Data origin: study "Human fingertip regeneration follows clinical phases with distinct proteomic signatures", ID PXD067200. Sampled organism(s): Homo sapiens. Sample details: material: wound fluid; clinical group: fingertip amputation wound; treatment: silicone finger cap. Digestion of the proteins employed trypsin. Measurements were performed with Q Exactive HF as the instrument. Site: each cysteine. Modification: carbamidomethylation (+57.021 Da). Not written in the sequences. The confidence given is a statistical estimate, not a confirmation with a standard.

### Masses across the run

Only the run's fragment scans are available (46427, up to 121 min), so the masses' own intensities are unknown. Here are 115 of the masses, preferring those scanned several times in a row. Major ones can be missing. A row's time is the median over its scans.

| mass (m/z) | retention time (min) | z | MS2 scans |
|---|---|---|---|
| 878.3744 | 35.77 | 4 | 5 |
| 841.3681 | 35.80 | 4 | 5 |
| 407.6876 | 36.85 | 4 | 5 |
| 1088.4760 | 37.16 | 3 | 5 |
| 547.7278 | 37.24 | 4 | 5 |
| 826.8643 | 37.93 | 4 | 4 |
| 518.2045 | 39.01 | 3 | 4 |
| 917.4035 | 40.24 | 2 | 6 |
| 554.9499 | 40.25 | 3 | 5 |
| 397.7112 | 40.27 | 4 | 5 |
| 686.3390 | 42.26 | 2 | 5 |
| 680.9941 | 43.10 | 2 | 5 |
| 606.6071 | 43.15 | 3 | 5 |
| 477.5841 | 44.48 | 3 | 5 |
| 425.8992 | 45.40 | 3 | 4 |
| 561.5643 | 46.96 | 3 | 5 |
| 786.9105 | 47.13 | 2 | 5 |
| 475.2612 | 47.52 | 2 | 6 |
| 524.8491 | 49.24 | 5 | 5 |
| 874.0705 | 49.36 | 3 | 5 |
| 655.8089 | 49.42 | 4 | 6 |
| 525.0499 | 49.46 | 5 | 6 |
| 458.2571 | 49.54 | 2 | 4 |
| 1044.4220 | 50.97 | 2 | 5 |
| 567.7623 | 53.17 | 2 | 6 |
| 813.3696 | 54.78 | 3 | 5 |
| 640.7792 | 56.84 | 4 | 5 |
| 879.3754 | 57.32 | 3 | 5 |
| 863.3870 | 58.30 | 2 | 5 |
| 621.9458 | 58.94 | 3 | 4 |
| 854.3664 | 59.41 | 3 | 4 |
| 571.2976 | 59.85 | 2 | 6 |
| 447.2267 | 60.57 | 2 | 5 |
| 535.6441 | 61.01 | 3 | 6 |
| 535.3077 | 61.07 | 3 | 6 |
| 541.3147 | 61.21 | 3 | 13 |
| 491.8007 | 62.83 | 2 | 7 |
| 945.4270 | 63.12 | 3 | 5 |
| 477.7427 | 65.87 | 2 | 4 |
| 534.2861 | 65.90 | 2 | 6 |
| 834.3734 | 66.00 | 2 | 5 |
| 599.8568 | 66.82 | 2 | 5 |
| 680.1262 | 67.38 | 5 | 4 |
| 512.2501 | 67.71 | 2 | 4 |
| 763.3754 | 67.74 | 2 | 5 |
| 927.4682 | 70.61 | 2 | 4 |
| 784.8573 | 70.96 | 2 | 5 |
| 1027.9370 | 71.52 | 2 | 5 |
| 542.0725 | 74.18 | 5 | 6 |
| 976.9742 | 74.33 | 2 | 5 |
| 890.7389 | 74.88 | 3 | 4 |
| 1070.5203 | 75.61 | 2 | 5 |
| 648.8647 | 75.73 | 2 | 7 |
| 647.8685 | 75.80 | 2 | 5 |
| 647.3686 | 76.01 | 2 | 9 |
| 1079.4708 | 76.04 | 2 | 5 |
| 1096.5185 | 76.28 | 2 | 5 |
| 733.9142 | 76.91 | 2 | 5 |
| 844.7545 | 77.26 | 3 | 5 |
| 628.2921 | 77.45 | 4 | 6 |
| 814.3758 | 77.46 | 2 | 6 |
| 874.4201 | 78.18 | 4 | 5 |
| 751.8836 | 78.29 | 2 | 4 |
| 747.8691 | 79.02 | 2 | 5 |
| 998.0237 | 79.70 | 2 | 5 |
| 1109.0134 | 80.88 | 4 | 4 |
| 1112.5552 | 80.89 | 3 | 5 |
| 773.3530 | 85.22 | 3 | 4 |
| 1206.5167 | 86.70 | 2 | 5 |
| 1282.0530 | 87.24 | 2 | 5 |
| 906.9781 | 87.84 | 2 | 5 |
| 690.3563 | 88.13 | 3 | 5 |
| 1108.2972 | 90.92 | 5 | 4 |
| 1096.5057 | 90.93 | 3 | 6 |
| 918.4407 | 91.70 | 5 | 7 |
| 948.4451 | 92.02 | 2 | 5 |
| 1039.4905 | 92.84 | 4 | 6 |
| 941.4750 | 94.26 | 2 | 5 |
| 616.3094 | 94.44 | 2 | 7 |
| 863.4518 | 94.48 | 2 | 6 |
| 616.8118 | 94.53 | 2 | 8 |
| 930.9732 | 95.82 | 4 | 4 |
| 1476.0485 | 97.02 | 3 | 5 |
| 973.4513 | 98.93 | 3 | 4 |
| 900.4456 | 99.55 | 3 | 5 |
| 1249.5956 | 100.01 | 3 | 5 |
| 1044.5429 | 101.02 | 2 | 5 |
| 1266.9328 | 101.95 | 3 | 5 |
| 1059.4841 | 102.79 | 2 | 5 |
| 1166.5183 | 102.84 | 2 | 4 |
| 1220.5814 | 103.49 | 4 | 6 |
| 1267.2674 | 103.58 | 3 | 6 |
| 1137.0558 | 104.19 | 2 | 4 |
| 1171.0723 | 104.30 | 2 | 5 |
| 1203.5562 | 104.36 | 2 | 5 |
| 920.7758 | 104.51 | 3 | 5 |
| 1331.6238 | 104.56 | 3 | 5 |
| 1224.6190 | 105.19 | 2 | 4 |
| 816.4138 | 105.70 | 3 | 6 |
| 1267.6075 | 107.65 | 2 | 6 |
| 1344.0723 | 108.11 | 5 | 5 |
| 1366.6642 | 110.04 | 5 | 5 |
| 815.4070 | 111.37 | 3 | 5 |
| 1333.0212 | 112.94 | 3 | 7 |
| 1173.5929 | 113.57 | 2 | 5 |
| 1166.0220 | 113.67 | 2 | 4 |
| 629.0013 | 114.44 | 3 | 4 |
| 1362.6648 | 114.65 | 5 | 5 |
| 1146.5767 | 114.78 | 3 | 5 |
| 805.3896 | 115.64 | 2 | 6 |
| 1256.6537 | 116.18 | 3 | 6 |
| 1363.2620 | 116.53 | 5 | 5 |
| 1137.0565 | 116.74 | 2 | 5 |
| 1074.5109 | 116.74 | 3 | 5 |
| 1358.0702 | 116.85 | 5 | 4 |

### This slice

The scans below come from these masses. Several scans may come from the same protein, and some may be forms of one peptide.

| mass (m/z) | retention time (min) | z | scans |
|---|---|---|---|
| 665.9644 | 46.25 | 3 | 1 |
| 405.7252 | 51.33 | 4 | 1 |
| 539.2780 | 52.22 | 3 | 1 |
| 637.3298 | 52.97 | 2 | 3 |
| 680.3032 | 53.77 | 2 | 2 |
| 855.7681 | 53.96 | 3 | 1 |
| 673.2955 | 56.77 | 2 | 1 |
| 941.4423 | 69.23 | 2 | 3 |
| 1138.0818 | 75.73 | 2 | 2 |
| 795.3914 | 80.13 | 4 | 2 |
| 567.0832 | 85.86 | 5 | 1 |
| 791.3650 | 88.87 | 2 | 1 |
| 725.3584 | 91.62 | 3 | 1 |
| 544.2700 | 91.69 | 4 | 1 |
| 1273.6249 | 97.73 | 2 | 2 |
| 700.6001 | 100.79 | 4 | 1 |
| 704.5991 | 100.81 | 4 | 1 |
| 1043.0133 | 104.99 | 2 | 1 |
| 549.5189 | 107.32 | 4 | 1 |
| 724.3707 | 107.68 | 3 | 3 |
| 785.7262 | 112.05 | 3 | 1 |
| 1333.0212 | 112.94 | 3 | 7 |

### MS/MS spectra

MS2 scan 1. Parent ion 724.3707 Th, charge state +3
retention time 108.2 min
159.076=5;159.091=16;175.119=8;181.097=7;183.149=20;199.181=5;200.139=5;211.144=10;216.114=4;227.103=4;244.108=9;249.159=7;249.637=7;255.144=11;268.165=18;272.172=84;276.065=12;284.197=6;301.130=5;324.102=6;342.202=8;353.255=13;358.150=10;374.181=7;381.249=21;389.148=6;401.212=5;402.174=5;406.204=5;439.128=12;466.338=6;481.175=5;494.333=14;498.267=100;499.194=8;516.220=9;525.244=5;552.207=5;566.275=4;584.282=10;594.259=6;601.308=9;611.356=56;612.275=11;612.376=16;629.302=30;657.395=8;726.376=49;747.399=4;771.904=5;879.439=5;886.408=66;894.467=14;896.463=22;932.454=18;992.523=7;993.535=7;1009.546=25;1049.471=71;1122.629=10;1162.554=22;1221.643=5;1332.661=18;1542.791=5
Annotation: 175.119 (y1), 272.172 (y2), 401.212 (y3), 498.267 (y4), 249.637 (y4 2+), 611.356 (y5), 726.376 (y6), 886.408 (y7), 1049.471 (y8), 525.244 (y8 2+), 1162.554 (y9), 1332.661 (y11), 1542.791 (y13), 771.904 (y13 2+), 159.076 (b2), 402.174 (b4), 516.220 (b5), 629.302 (b6), 896.463 (b9), 1009.546 (b10), 1122.629 (b11), 255.144 (y2-NH3), 499.194 (b5-NH3), 612.275 (b6-NH3), 879.439 (b9-NH3), 992.523 (b10-NH3), 374.181 (a4), 601.308 (a6), 183.149 (IP-CO internal), 211.144 (IP internal), 216.114 (GW-CO internal), 227.103 (PE internal), 244.108 (GW internal), 268.165 (PIG internal), 276.065 (CD internal), 284.197 (IGL internal), 301.130 (WN internal), 324.102 (YC internal), 358.150 (GWN internal), 381.249 (IPIG internal), 389.148 (CDL internal), 439.128 (YCD internal), 494.333 (PIGLL internal), 657.395 (PIGLLY internal), 159.091 (Imm-W), 993.535 (b10-NH3 isotope)
ID: SAGWNIPIGLLYCDLPEPR [99%]
From: Serotransferrin (TF, P02787)

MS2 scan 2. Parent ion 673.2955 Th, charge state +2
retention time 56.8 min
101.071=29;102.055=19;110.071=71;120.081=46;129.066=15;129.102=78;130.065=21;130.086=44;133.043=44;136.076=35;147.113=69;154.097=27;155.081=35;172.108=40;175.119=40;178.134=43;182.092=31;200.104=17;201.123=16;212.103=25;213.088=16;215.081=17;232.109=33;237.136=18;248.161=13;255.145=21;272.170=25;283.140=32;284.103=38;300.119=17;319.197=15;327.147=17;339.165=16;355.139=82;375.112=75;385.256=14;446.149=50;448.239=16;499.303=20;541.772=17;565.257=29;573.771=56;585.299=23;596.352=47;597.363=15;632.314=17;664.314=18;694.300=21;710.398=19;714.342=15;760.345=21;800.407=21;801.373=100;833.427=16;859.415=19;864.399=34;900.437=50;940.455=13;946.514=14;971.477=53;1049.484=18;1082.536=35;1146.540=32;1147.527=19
Annotation: 147.113 (y1), 248.161 (y2), 319.197 (y3), 448.239 (y4), 585.299 (y5), 714.342 (y6), 801.373 (y7), 900.437 (y8), 971.477 (y9), 215.081 (b1), 375.112 (b2), 446.149 (b3), 129.102 (y1-H2O), 130.086 (y1-NH3), 102.055 (Imm-E), 110.071 (Imm-H), 133.043 (Imm-C(cam))
ID: [+27.9949]-WCAVSEHEATK [90%]
From: Serotransferrin (TF, P02787)

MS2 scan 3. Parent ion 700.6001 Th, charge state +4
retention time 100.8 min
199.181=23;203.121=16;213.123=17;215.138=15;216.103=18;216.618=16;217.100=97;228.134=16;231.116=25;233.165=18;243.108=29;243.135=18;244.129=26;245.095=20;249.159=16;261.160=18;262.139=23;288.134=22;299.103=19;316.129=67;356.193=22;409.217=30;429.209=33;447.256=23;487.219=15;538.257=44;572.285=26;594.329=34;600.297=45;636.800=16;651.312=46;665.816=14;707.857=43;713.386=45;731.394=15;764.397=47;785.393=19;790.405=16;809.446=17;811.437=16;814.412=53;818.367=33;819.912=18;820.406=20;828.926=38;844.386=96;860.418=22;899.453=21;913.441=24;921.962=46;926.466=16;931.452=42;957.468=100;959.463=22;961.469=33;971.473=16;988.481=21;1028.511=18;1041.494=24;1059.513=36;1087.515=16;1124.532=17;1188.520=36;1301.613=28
Annotation: 262.139 (y2), 447.256 (y4), 594.329 (y5), 731.394 (y6), 860.418 (y7), 988.481 (y8), 1059.513 (y9), 1301.613 (y11), 651.312 (y11 2+), 707.857 (y12 2+), 764.397 (y13 2+), 828.926 (y14 2+), 921.962 (y15 2+), 814.412 (y20 3+), 245.095 (b2), 844.386 (b8), 957.468 (b9), 572.285 (b10 2+), 636.800 (b11 2+), 244.129 (y2-H2O), 713.386 (y6-H2O), 971.473 (y8-NH3), 1041.494 (y9-H2O), 819.912 (y14-H2O 2+), 820.406 (y14-NH3 2+), 913.441 (y15-NH3 2+), 961.469 (b17-H2O 2+), 217.100 (a2), 215.138 (EL-CO internal), 228.134 (LN internal), 243.108 (NQ internal), 243.135 (EL internal), 288.134 (WE-CO internal), 316.129 (WE internal), 356.193 (LNQ internal)
ID: [+26.0157]-SMGGKEDLIWELLNQAQEHFGKDK [55%]
From: Serotransferrin (TF, P02787), if the peptide is right

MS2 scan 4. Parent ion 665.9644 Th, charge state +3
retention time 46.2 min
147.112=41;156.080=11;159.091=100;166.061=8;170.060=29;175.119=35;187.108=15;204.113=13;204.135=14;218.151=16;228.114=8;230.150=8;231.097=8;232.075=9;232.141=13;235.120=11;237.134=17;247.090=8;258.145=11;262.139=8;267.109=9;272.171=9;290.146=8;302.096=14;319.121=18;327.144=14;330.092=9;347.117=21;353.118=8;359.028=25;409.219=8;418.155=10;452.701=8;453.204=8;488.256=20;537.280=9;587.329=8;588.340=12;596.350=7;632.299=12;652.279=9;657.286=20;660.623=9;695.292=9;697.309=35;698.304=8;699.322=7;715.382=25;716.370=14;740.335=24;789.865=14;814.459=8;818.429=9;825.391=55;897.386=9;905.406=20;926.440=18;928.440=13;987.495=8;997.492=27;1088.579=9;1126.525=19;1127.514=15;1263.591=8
Annotation: 175.119 (y1), 409.219 (y3), 537.280 (y4), 697.309 (y5), 926.440 (y7), 997.492 (y8), 1126.525 (y9), 1263.591 (y10), 632.299 (y10 2+), 740.335 (y12 2+), 789.865 (y13 2+), 905.406 (y15 2+), 347.117 (b2), 418.155 (b3), 319.121 (a2), 187.108 (VS internal), 230.150 (TK internal), 232.075 (CA internal), 258.145 (AVS internal), 267.109 (EH internal), 159.091 (Imm-W)
ID: WCAVSEHEATKCQSFR [99%]
From: Serotransferrin (TF, P02787)

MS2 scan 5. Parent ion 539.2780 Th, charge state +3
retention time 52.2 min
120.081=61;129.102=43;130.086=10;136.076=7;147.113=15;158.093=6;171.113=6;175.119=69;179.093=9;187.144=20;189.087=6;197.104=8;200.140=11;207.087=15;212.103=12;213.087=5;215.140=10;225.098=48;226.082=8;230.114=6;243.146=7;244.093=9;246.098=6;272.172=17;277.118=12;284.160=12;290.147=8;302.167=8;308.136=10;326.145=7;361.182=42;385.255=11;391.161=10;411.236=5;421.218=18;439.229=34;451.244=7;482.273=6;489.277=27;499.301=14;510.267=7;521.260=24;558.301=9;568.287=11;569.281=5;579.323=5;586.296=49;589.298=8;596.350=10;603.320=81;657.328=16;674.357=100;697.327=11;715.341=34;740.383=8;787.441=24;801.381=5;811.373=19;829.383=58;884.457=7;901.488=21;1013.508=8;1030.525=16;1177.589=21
Annotation: 175.119 (y1), 290.147 (y2), 361.182 (y3), 489.277 (y4), 603.320 (y5), 302.167 (y5 2+), 674.357 (y6), 787.441 (y7), 901.488 (y8), 451.244 (y8 2+), 1030.525 (y9), 1177.589 (y10), 589.298 (y10 2+), 225.098 (b2), 326.145 (b3), 439.229 (b4), 586.296 (b5), 715.341 (b6), 829.383 (b7), 1013.508 (b9), 158.093 (y1-NH3), 657.328 (y6-NH3), 884.457 (y8-NH3), 207.087 (b2-H2O), 308.136 (b3-H2O), 421.218 (b4-H2O), 568.287 (b5-H2O), 697.327 (b6-H2O), 811.373 (b7-H2O), 197.104 (a2), 411.236 (a4), 558.301 (a5), 187.144 (TI-CO internal), 189.087 (ST internal), 200.140 (KA internal), 215.140 (TI internal), 226.082 (EN-H2O internal), 243.146 (NK internal), 244.093 (EN internal), 277.118 (FE internal), 391.161 (FEN internal), 120.081 (Imm-F)
ID: HSTIFENLANKADR [99%]
From: Serotransferrin (TF, P02787)

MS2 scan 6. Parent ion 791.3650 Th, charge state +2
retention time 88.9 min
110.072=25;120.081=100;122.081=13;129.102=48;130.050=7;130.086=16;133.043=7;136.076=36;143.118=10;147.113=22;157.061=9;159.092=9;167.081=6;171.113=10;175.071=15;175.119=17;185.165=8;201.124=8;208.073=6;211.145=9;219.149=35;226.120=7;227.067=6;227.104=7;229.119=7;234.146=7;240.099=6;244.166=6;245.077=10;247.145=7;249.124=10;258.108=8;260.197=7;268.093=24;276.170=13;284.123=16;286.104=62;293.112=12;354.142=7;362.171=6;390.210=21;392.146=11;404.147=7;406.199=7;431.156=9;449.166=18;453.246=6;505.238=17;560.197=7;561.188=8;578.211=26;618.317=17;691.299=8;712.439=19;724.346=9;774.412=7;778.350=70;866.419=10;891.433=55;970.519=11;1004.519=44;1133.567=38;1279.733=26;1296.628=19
Annotation: 175.119 (y1), 276.170 (y2), 390.210 (y3), 505.238 (y4), 618.317 (y5), 778.350 (y6), 891.433 (y7), 1004.519 (y8), 1133.567 (y9), 1296.628 (y10), 286.104 (b2), 449.166 (b3), 578.211 (b4), 691.299 (b5), 268.093 (b2-H2O), 431.156 (b3-H2O), 560.197 (b4-H2O), 561.188 (b4-NH3), 130.050 (a1), 258.108 (a2), 201.124 (LD-CO internal), 229.119 (LD internal), 293.112 (YE internal), 406.199 (YEL internal), 133.043 (Imm-C(cam)), 136.076 (Imm-Y)
ID: [+42.0106]-DQYELLCLDNTR [65%]
From: Serotransferrin (TF, P02787), if the peptide is right

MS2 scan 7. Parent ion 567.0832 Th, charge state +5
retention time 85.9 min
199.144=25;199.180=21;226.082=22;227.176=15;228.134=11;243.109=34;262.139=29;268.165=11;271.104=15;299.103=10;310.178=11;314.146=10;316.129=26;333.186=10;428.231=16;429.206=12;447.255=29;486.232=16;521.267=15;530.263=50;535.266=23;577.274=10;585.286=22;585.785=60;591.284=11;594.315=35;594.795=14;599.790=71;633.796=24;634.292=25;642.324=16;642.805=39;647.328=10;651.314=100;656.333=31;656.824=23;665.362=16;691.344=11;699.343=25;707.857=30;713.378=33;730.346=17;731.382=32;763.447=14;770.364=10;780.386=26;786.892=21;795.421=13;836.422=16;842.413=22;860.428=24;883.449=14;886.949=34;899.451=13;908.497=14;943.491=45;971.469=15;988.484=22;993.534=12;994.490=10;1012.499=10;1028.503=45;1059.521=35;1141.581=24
Annotation: 262.139 (y2), 447.255 (y4), 731.382 (y6), 860.428 (y7), 988.484 (y8), 1059.521 (y9), 530.263 (y9 2+), 651.314 (y11 2+), 707.857 (y12 2+), 886.949 (b15 2+), 713.378 (y6-H2O), 842.413 (y7-H2O), 486.232 (y8-NH3 2+), 585.286 (y10-H2O 2+), 585.785 (y10-NH3 2+), 642.805 (y11-NH3 2+), 699.343 (y12-NH3 2+), 199.180 (LI-CO internal), 227.176 (LI internal), 228.134 (LN internal), 243.109 (NQ internal), 314.146 (NQA internal), 316.129 (WE internal)
ID: SM[+15.9949]GGK[+42.0470]EDLIWELLNQAQEHFGKDK [20%] / SMGGK[+42.0470]EDLIW[+15.9949]ELLNQAQEHFGKDK [15%]
Same sequence; the site is what is uncertain.
From: Serotransferrin (TF, P02787), if the peptide is right

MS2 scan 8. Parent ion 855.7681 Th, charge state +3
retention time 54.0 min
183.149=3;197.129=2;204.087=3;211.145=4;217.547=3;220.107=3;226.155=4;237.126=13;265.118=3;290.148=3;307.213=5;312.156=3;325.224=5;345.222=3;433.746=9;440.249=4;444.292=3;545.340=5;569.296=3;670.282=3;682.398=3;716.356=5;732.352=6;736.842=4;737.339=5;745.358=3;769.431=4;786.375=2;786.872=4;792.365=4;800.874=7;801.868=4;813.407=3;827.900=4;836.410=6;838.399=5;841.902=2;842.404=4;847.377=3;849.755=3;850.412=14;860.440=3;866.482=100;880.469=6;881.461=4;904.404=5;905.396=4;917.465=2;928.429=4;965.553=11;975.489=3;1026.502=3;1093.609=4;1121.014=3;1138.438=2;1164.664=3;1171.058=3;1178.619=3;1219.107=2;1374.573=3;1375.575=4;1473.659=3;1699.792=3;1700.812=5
Annotation: 345.222 (y3), 444.292 (y4), 545.340 (y5), 682.398 (y6), 769.431 (y7), 866.482 (y8), 433.746 (y8 2+), 965.553 (y9), 1093.609 (y10), 1164.664 (y11), 917.465 (y16 2+), 1219.107 (y21 2+), 226.155 (b2), 325.224 (b3), 440.249 (b4), 569.296 (b5), 732.352 (b6), 860.440 (b7), 975.489 (b8), 736.842 (b12 2+), 800.874 (b13 2+), 1699.792 (b14), 850.412 (b14 2+), 307.213 (b3-H2O), 792.365 (b13-NH3 2+), 841.902 (b14-NH3 2+), 849.755 (parent-H2O 3+), 197.129 (PV internal), 312.156 (PVD internal), 737.339 (b12 2+ isotope), 842.404 (b14-NH3 2+ isotope)
ID: KPVDEYKDCH[+15.9949]LAQVPSHTVVAR [70%]
From: Serotransferrin (TF, P02787), if the peptide is right

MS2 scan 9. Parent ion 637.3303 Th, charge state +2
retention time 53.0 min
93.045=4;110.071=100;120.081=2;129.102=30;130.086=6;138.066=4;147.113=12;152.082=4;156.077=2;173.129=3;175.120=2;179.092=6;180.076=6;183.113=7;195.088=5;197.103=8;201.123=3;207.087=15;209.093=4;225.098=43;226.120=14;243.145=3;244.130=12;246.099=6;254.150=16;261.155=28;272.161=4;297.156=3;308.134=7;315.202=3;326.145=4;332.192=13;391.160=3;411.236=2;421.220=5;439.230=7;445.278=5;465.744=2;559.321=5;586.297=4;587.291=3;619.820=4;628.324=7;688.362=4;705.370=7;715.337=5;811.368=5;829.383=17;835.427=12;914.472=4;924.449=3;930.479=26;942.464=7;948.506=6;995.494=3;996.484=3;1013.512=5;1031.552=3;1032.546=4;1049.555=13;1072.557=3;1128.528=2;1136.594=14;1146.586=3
Against scan 5, this peptide measures about 342.17 Da lighter. Recurring here: that scan's b2, b3, b4, b5, b6, b7 and b9. Moved by the same mass: scan 5's y4 to 147.113 (y1 here), y5 to 261.155 (y2 here), y6 to 332.192 (y3 here), y7 to 445.278 (y4 here), y8 to 559.321 (y5 here).
Annotation: 147.113 (y1), 261.155 (y2), 332.192 (y3), 445.278 (y4), 559.321 (y5), 688.362 (y6), 835.427 (y7), 948.506 (y8), 1049.555 (y9), 1136.594 (y10), 225.098 (b2), 326.145 (b3), 439.230 (b4), 586.297 (b5), 715.337 (b6), 829.383 (b7), 942.464 (b8), 1013.512 (b9), 129.102 (y1-H2O), 130.086 (y1-NH3), 243.145 (y2-H2O), 244.130 (y2-NH3), 1031.552 (y9-H2O), 207.087 (b2-H2O), 308.134 (b3-H2O), 421.220 (b4-H2O), 811.368 (b7-H2O), 924.449 (b8-H2O), 995.494 (b9-H2O), 996.484 (b9-NH3), 197.103 (a2), 411.236 (a4), 914.472 (a8), 628.324 (parent-H2O 2+), 391.160 (FEN internal), 110.071 (Imm-H), 120.081 (Imm-F)
ID: HSTIFENLANK [99%]
From: Serotransferrin (TF, P02787)
Probable co-eluting peptide: VTAAPQSVCALR/2 at m/z 636.84, with 175.120 (y1), 201.123 (b2), 272.161 (b3), 705.370 (y6), 930.479 (y8), 1072.557 (y10)

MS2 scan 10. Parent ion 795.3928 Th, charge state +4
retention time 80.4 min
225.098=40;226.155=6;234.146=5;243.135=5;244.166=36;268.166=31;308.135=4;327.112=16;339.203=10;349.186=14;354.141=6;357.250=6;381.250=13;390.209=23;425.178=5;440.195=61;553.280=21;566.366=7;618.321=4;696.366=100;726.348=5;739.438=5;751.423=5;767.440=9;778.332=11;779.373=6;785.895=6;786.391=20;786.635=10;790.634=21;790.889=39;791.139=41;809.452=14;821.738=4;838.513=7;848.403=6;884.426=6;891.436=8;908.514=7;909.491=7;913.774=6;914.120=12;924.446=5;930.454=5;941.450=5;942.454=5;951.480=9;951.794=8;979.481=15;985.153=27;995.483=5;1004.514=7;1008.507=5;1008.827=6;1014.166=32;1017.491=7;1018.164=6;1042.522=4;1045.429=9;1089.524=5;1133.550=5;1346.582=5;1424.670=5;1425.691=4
Annotation: 390.209 (y3), 618.321 (y5), 891.436 (y7), 1004.514 (y8), 1133.550 (y9), 1424.670 (y11), 848.403 (y13 2+), 941.450 (y15 2+), 914.120 (y22 3+), 951.794 (y23 3+), 225.098 (b2), 942.454 (b8), 930.454 (b23 3+), 1017.491 (y16-H2O 2+), 308.135 (b3-H2O), 924.446 (b8-H2O), 995.483 (b9-H2O), 790.889 (parent-H2O 4+), 791.139 (parent-NH3 4+)
ID: HSTIFENLANK[+42.0470]ADRDQYELLCLDNTR [35%]
From: Serotransferrin (TF, P02787), if the peptide is right

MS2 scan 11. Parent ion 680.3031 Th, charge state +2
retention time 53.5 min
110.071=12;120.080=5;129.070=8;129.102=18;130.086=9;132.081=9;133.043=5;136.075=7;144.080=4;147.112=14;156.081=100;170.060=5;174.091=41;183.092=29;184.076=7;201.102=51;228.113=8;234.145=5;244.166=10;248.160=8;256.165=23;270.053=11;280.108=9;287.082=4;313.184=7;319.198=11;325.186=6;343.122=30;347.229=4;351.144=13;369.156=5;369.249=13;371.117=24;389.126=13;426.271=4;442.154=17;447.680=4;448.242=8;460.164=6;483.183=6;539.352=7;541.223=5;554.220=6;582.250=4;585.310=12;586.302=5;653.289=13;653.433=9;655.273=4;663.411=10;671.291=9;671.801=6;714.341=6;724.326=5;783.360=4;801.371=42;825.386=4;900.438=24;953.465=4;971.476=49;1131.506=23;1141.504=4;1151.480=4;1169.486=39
Compared with scan 2, this peptide measures about 14.02 Da heavier. Shared peaks include scan 2's y1, y2, y3, y4, y6, y7, y8 and y9. Shifted by that mass: scan 2's b2 to 389.126, b3 to 460.164.
Annotation: 147.112 (y1), 248.160 (y2), 319.198 (y3), 448.242 (y4), 714.341 (y6), 801.371 (y7), 900.438 (y8), 971.476 (y9), 1131.506 (y10), 389.126 (b2), 460.164 (b3), 129.102 (y1-H2O), 130.086 (y1-NH3), 783.360 (y7-H2O), 953.465 (y9-H2O), 371.117 (b2-H2O), 442.154 (b3-H2O), 541.223 (b4-H2O), 447.680 (b7-H2O 2+), 201.102 (a1), 671.291 (parent-H2O 2+), 483.183 (SEHE internal), 110.071 (Imm-H), 133.043 (Imm-C(cam))
ID: [+42.0106]-WCAVSEHEATK [85%]
From: Serotransferrin (TF, P02787)

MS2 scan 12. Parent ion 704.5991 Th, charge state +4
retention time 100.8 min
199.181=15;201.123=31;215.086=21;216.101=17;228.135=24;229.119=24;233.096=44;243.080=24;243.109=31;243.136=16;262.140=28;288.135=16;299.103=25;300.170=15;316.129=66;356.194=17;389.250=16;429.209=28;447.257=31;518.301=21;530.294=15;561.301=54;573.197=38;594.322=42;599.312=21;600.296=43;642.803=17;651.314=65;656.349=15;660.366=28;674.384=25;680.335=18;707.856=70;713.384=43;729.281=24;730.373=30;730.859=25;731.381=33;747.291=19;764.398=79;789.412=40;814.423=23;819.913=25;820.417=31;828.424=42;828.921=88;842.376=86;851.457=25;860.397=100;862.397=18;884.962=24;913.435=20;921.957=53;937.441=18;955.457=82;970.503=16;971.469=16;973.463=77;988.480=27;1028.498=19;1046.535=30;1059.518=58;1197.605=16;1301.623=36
Annotation: 262.140 (y2), 447.257 (y4), 594.322 (y5), 731.381 (y6), 988.480 (y8), 1059.518 (y9), 1301.623 (y11), 651.314 (y11 2+), 707.856 (y12 2+), 764.398 (y13 2+), 828.921 (y14 2+), 921.957 (y15 2+), 814.423 (y20 3+), 747.291 (b7), 973.463 (b9), 971.469 (y8-NH3), 642.803 (y11-NH3 2+), 819.913 (y14-H2O 2+), 820.417 (y14-NH3 2+), 913.435 (y15-NH3 2+), 243.080 (b2-H2O), 243.109 (b5-H2O 2+), 729.281 (b7-H2O), 842.376 (b8-H2O), 955.457 (b9-H2O), 233.096 (a2), 201.123 (DL-CO internal), 228.135 (LN internal), 229.119 (DL internal), 243.136 (EL internal), 288.135 (WE-CO internal), 300.170 (IW internal), 316.129 (WE internal), 356.194 (LNQ internal), 429.209 (IWE internal)
ID: [+26.0157]-SM[+15.9949]GGKEDLIWELLNQAQEHFGKDK [85%]
From: Serotransferrin (TF, P02787)

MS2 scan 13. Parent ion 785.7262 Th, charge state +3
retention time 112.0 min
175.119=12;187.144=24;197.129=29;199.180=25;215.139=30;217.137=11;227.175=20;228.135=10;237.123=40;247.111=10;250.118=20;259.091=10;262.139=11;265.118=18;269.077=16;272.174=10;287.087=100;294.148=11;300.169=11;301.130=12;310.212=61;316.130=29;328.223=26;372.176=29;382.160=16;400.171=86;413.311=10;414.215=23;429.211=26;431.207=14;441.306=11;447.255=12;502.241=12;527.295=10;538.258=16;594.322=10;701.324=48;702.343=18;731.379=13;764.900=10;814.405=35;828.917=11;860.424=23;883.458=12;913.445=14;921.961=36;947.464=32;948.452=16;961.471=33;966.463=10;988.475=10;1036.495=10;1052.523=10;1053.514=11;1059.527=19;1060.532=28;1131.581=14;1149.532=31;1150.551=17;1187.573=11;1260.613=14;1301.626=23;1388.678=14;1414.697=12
Relative to scan 12, this peptide measures about 460.21 Da lighter. Recurring here: that scan's y4, y5, y6, y8, y9, y11, y14 2+ and y15 2+. Moved by the same mass: scan 12's b7 to 287.087 (b2 here).
Annotation: 262.139 (y2), 447.255 (y4), 594.322 (y5), 731.379 (y6), 860.424 (y7), 988.475 (y8), 1059.527 (y9), 1187.573 (y10), 1301.626 (y11), 1414.697 (y12), 828.917 (y14 2+), 921.961 (y15 2+), 287.087 (b2), 400.171 (b3), 913.445 (y15-NH3 2+), 269.077 (b2-H2O), 382.160 (b3-H2O), 259.091 (a2), 372.176 (a3), 429.211 (IWE internal)
ID: [+42.0106]-EDLIWELLNQAQEHFGKDK [80%]
From: Serotransferrin (TF, P02787), if the peptide is right

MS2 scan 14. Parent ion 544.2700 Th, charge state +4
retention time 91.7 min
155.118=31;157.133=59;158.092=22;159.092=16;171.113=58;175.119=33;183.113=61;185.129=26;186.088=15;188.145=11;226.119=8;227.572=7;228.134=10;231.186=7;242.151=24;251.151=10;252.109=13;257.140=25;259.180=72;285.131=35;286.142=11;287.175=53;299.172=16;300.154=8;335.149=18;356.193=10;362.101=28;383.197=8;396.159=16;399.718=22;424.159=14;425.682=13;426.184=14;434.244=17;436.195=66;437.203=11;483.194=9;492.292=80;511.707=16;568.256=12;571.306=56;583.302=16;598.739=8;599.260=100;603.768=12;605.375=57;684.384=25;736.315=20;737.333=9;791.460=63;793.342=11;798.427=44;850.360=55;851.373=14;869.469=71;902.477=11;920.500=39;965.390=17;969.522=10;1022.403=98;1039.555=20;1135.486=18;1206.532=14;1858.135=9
Annotation: 175.119 (y1), 335.149 (y2), 436.195 (y3), 599.260 (y4), 736.315 (y5), 793.342 (y6), 850.360 (y7), 425.682 (y7 2+), 965.390 (y8), 483.194 (y8 2+), 1022.403 (y9), 511.707 (y9 2+), 1135.486 (y10), 568.256 (y10 2+), 1206.532 (y11), 603.768 (y11 2+), 287.175 (b2), 434.244 (b3), 571.306 (b4), 684.384 (b5), 798.427 (b6), 399.718 (b6 2+), 869.469 (b7), 1039.555 (b9), 158.092 (y1-NH3), 737.333 (y14-NH3 2+), 259.180 (a2), 157.133 (AL-CO internal), 171.113 (AV internal), 185.129 (AL internal), 186.088 (NA internal), 228.134 (LN internal), 242.151 (AVA internal), 251.151 (HL internal), 252.109 (GGH internal), 299.172 (LNA internal), 356.193 (NAVA internal), 426.184 (y7 2+ isotope)
ID: [+26.0157]-IFFHLNAVALGDGGHYTCR [90%]
From: Alpha-1B-glycoprotein (A1BG, P04217)

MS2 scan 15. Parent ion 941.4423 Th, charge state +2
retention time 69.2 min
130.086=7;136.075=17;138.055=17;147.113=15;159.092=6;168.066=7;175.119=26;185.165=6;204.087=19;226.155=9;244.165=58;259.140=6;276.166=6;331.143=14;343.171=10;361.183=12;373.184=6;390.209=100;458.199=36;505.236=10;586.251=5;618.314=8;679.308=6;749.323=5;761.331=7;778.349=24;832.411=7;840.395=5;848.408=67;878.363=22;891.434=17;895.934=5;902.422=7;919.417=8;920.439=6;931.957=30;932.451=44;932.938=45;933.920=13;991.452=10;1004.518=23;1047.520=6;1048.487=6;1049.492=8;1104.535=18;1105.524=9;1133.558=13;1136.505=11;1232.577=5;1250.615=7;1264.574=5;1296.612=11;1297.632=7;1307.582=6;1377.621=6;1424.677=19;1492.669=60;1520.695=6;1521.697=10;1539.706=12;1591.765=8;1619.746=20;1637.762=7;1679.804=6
Annotation: 175.119 (y1), 276.166 (y2), 390.209 (y3), 505.236 (y4), 618.314 (y5), 778.349 (y6), 891.434 (y7), 1004.518 (y8), 1133.558 (y9), 1296.612 (y10), 1424.677 (y11), 1539.706 (y12), 848.408 (y13 2+), 343.171 (b3), 458.199 (b4), 586.251 (b5), 749.323 (b6), 878.363 (b7), 991.452 (b8), 1104.535 (b9), 1264.574 (b10), 1492.669 (b12), 259.140 (y2-NH3), 373.184 (y3-NH3), 761.331 (y6-NH3), 1521.697 (y12-H2O), 932.938 (parent-NH3 2+), 136.075 (Imm-Y)
ID: ADRDQYELLCLDNTR [99%]
From: Serotransferrin (TF, P02787)

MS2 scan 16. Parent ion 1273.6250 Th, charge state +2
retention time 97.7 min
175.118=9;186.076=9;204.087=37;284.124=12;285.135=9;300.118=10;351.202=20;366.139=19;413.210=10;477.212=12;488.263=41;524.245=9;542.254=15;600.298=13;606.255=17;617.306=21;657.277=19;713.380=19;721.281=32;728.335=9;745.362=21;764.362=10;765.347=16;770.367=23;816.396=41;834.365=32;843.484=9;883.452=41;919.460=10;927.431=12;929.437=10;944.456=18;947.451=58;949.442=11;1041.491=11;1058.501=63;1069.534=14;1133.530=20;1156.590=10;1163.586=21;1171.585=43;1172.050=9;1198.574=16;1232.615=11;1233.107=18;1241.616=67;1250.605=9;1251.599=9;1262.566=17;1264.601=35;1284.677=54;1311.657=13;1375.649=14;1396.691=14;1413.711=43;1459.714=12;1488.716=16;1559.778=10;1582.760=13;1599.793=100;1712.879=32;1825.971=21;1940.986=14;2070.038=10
Annotation: 351.202 (y3), 488.263 (y4), 617.306 (y5), 745.362 (y6), 816.396 (y7), 944.456 (y8), 1058.501 (y9), 1171.585 (y10), 1284.677 (y11), 1413.711 (y12), 1599.793 (y13), 1712.879 (y14), 1825.971 (y15), 1940.986 (y16), 2070.038 (y17), 1156.590 (y20 2+), 477.212 (b5), 606.255 (b6), 721.281 (b7), 834.365 (b8), 947.451 (b9), 1133.530 (b10), 1262.566 (b11), 1375.649 (b12), 1172.050 (b20 2+), 728.335 (y6-NH3), 927.431 (y8-NH3), 1396.691 (y12-NH3), 1582.760 (y13-NH3), 542.254 (b6-CH4SO), 770.367 (b8-CH4SO), 883.452 (b9-CH4SO), 929.437 (b9-H2O), 1069.534 (b10-CH4SO), 1198.574 (b11-CH4SO), 1311.657 (b12-CH4SO), 919.460 (a9), 1241.616 (parent-CH4SO 2+), 1264.601 (parent-H2O 2+), 285.135 (HF internal)
ID: SM[+15.9949]GGKEDLIWELLNQAQEHFGK [99%]
From: Serotransferrin (TF, P02787)

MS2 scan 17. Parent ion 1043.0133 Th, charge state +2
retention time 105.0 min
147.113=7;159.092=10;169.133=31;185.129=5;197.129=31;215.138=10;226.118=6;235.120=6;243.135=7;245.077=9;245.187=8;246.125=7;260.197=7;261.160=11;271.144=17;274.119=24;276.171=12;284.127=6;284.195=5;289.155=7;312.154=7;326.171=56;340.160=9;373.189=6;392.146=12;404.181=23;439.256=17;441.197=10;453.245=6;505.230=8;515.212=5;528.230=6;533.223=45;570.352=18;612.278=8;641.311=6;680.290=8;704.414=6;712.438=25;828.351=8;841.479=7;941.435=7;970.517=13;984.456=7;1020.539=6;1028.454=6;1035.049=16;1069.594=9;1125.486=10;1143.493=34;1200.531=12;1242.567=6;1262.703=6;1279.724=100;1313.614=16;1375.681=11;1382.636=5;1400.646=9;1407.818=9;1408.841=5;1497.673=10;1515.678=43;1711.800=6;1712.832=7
Annotation: 245.187 (y2), 570.352 (y5), 1712.832 (y15), 274.119 (b2), 373.189 (b3), 984.456 (b8), 1200.531 (b10), 1313.614 (b11), 1400.646 (b12), 1515.678 (b13), 1711.800 (b15), 1382.636 (b12-H2O), 1497.673 (b13-H2O), 246.125 (a2), 312.154 (DPV internal), 326.171 (PVE internal), 439.256 (PVEL internal), 441.197 (DPVE internal), 612.278 (PHTFE internal), 159.092 (Imm-W)
ID: SWVPHTFESELSDPVELL [99%]
From: Alpha-1B-glycoprotein (A1BG, P04217)

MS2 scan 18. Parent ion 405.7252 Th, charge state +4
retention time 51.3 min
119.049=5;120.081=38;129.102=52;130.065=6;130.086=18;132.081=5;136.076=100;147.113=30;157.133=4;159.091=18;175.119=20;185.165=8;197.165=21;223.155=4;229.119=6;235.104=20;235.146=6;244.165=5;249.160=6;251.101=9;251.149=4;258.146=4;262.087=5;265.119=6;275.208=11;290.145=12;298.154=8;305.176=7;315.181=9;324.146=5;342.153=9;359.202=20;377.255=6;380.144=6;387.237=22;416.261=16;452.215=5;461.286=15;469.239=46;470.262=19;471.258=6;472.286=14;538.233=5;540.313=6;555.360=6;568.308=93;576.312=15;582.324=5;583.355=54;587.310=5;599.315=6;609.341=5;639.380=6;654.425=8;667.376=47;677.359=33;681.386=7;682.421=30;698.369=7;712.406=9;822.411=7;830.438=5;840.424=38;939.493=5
Annotation: no ion series assigned
ID: not identified

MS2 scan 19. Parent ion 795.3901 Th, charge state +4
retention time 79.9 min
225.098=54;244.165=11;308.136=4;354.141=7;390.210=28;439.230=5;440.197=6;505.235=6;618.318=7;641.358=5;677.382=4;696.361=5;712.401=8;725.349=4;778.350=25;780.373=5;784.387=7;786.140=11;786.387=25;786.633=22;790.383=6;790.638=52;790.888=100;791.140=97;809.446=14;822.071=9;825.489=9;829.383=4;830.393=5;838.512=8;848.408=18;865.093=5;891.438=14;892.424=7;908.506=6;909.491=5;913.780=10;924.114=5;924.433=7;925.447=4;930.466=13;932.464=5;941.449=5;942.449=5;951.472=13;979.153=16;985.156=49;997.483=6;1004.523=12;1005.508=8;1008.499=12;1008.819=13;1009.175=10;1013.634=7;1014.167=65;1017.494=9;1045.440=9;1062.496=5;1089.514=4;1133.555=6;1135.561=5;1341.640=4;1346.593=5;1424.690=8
Annotation: no ion series assigned
ID: none found

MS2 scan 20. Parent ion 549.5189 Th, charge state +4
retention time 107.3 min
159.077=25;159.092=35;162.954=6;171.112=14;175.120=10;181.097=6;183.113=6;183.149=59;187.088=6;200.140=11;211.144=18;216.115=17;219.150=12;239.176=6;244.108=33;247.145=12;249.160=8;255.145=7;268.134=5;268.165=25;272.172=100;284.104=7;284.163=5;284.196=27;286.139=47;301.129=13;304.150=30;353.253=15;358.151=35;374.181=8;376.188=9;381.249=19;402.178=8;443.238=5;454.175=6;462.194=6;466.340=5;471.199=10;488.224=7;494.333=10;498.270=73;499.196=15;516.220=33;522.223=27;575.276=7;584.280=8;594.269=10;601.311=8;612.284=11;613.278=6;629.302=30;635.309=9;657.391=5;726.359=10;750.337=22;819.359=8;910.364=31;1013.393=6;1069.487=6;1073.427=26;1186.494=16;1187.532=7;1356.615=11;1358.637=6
Compared with scan 1, the neutral mass is about 23.96 Da heavier. Shared peaks include that scan's b2, b4, b5, b6, y1, y2 and y4. Shifted by that mass: that scan's y6 to 750.337, y7 to 910.364, y8 to 1073.427, y9 to 1186.494, y11 to 1356.615.
Annotation: 175.120 (y1), 272.172 (y2), 498.270 (y4), 750.337 (y6), 910.364 (y7), 1073.427 (y8), 1186.494 (y9), 1356.615 (y11), 159.077 (b2), 402.178 (b4), 516.220 (b5), 629.302 (b6), 726.359 (b7), 255.145 (y2-NH3), 499.196 (b5-NH3), 612.284 (b6-NH3), 374.181 (a4), 488.224 (a5), 601.311 (a6), 171.112 (IG internal), 183.149 (IP-CO internal), 211.144 (IP internal), 216.115 (GW-CO internal), 244.108 (GW internal), 268.165 (PIG internal), 284.196 (IGL internal), 301.129 (WN internal), 358.151 (GWN internal), 381.249 (IPIG internal), 494.333 (PIGLL internal), 159.092 (Imm-W)
ID: SAGWNIPIGLLYCDLPEPR plus an aluminium ion in place of three protons (+23.958 Da), site not determined [90%]
From: Serotransferrin (TF, P02787)

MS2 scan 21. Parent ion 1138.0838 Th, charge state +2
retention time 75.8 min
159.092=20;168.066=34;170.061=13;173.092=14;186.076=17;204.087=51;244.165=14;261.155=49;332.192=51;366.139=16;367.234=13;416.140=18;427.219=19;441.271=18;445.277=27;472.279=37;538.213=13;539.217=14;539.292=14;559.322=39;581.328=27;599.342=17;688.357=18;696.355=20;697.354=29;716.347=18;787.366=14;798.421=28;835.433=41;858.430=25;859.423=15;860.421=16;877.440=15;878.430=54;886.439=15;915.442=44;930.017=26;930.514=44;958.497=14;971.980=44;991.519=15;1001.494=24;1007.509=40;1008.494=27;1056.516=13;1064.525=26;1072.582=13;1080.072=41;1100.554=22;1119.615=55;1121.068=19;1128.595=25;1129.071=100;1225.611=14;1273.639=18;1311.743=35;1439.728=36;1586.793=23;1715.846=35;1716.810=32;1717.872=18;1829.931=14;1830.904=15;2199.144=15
Annotation: 261.155 (y2), 332.192 (y3), 445.277 (y4), 559.322 (y5), 688.357 (y6), 835.433 (y7), 1273.639 (y11), 930.514 (y16 2+), 416.140 (b5), 1830.904 (b17), 1056.516 (b20-NH3 2+), 1129.071 (parent-H2O 2+)
ID: DGAGDVAFVK[+42.0470]HSTIFENLANK [35%]
From: Serotransferrin (TF, P02787), if the peptide is right

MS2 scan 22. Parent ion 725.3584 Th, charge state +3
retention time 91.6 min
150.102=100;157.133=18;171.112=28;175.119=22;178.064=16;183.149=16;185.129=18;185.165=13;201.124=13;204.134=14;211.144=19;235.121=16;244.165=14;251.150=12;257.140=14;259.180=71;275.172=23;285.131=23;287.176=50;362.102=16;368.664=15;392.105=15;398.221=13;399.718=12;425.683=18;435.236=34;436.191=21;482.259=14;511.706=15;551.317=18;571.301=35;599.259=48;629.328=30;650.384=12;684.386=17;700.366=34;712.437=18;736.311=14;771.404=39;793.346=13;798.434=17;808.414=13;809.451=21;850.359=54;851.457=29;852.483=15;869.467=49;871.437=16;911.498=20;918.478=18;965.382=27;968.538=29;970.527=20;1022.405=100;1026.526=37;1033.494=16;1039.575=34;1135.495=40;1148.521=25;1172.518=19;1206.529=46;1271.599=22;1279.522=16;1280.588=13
The same neutral mass as scan 14, in a different charge state and at about the same time. Shared peaks include that scan's y6, y7, y7 2+, y8, y9, y9 2+, y10 and y11.
Annotation: 175.119 (y1), 436.191 (y3), 599.259 (y4), 736.311 (y5), 368.664 (y5 2+), 793.346 (y6), 850.359 (y7), 425.683 (y7 2+), 965.382 (y8), 1022.405 (y9), 511.706 (y9 2+), 1135.495 (y10), 1206.529 (y11), 287.176 (b2), 571.301 (b4), 684.386 (b5), 798.434 (b6), 399.718 (b6 2+), 869.467 (b7), 435.236 (b7 2+), 968.538 (b8), 1039.575 (b9), 851.457 (b7-H2O), 259.180 (a2), 157.133 (AL-CO internal), 171.112 (AV internal), 185.129 (AL internal), 251.150 (HL internal), 398.221 (FHL internal)
ID: [+26.0157]-IFFHLNAVALGDGGHYTCR [90%]
From: Alpha-1B-glycoprotein (A1BG, P04217)

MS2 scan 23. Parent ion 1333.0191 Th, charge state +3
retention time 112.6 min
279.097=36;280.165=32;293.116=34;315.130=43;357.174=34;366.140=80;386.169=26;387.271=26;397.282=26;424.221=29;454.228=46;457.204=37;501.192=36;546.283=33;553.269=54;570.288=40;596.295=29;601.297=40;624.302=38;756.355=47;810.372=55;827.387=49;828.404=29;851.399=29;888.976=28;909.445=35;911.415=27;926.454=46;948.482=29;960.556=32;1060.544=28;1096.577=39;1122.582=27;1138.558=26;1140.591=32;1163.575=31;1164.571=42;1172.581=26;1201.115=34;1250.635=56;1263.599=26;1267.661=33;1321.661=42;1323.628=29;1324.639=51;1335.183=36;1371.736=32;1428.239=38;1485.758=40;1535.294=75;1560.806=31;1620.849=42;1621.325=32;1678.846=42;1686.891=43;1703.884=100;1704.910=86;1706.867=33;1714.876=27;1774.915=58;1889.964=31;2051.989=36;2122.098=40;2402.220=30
Annotation: no ion series assigned
ID: unknown

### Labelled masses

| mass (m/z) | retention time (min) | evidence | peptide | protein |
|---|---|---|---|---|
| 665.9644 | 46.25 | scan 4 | WCAVSEHEATKCQSFR | TF |
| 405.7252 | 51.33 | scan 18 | not assigned | - |
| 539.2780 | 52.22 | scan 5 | HSTIFENLANKADR | TF |
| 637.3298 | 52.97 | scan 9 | HSTIFENLANK | TF |
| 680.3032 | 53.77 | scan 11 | [+42.0106]-WCAVSEHEATK | TF |
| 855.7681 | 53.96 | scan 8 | KPVDEYKDCH[+15.9949]LAQVPSHTVVAR (uncertain) | TF, if the peptide is right |
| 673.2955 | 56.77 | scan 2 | [+27.9949]-WCAVSEHEATK | TF |
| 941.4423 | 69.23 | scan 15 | ADRDQYELLCLDNTR | TF |
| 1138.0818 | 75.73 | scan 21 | DGAGDVAFVK[+42.0470]HSTIFENLANK (only a guess) | TF, if the peptide is right |
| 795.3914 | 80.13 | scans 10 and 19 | HSTIFENLANK[+42.0470]ADRDQYELLCLDNTR (only a guess) | TF, if the peptide is right |
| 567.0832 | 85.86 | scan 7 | SM[+15.9949]GGK[+42.0470]EDLIWELLNQAQEHFGKDK (only a guess) | TF, if the peptide is right |
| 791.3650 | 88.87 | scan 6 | [+42.0106]-DQYELLCLDNTR (uncertain) | TF, if the peptide is right |
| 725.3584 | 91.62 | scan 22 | [+26.0157]-IFFHLNAVALGDGGHYTCR | A1BG |
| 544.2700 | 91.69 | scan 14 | [+26.0157]-IFFHLNAVALGDGGHYTCR | A1BG |
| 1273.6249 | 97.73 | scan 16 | SM[+15.9949]GGKEDLIWELLNQAQEHFGK | TF |
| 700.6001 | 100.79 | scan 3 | [+26.0157]-SMGGKEDLIWELLNQAQEHFGKDK (uncertain) | TF, if the peptide is right |
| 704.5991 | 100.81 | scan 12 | [+26.0157]-SM[+15.9949]GGKEDLIWELLNQAQEHFGKDK | TF |
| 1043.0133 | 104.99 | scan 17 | SWVPHTFESELSDPVELL | A1BG |
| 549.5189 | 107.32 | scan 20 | SAGWNIPIGLLYCDLPEPR plus an aluminium ion in place of three protons (+23.958 Da), site not determined | TF |
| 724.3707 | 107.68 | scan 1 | SAGWNIPIGLLYCDLPEPR | TF |
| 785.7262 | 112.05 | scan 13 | [+42.0106]-EDLIWELLNQAQEHFGKDK (uncertain) | TF, if the peptide is right |
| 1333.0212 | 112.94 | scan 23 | not assigned | - |

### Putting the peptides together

- Scans 1, 2, 4, 5, 9, 11, 12, 15, 16 and 20: 8 peptides of Serotransferrin (TF, P02787). These scans cover residues 27-42, 144-162, 226-251 and 274-297 of its 698 residues. Scans 3, 6, 7, 8, 10, 13 and 21 may belong here too.
- Scans 14, 17 and 22: 2 peptides of Alpha-1B-glycoprotein (A1BG, P04217). These scans cover residues 262-280 and 474-491 of its 495 residues.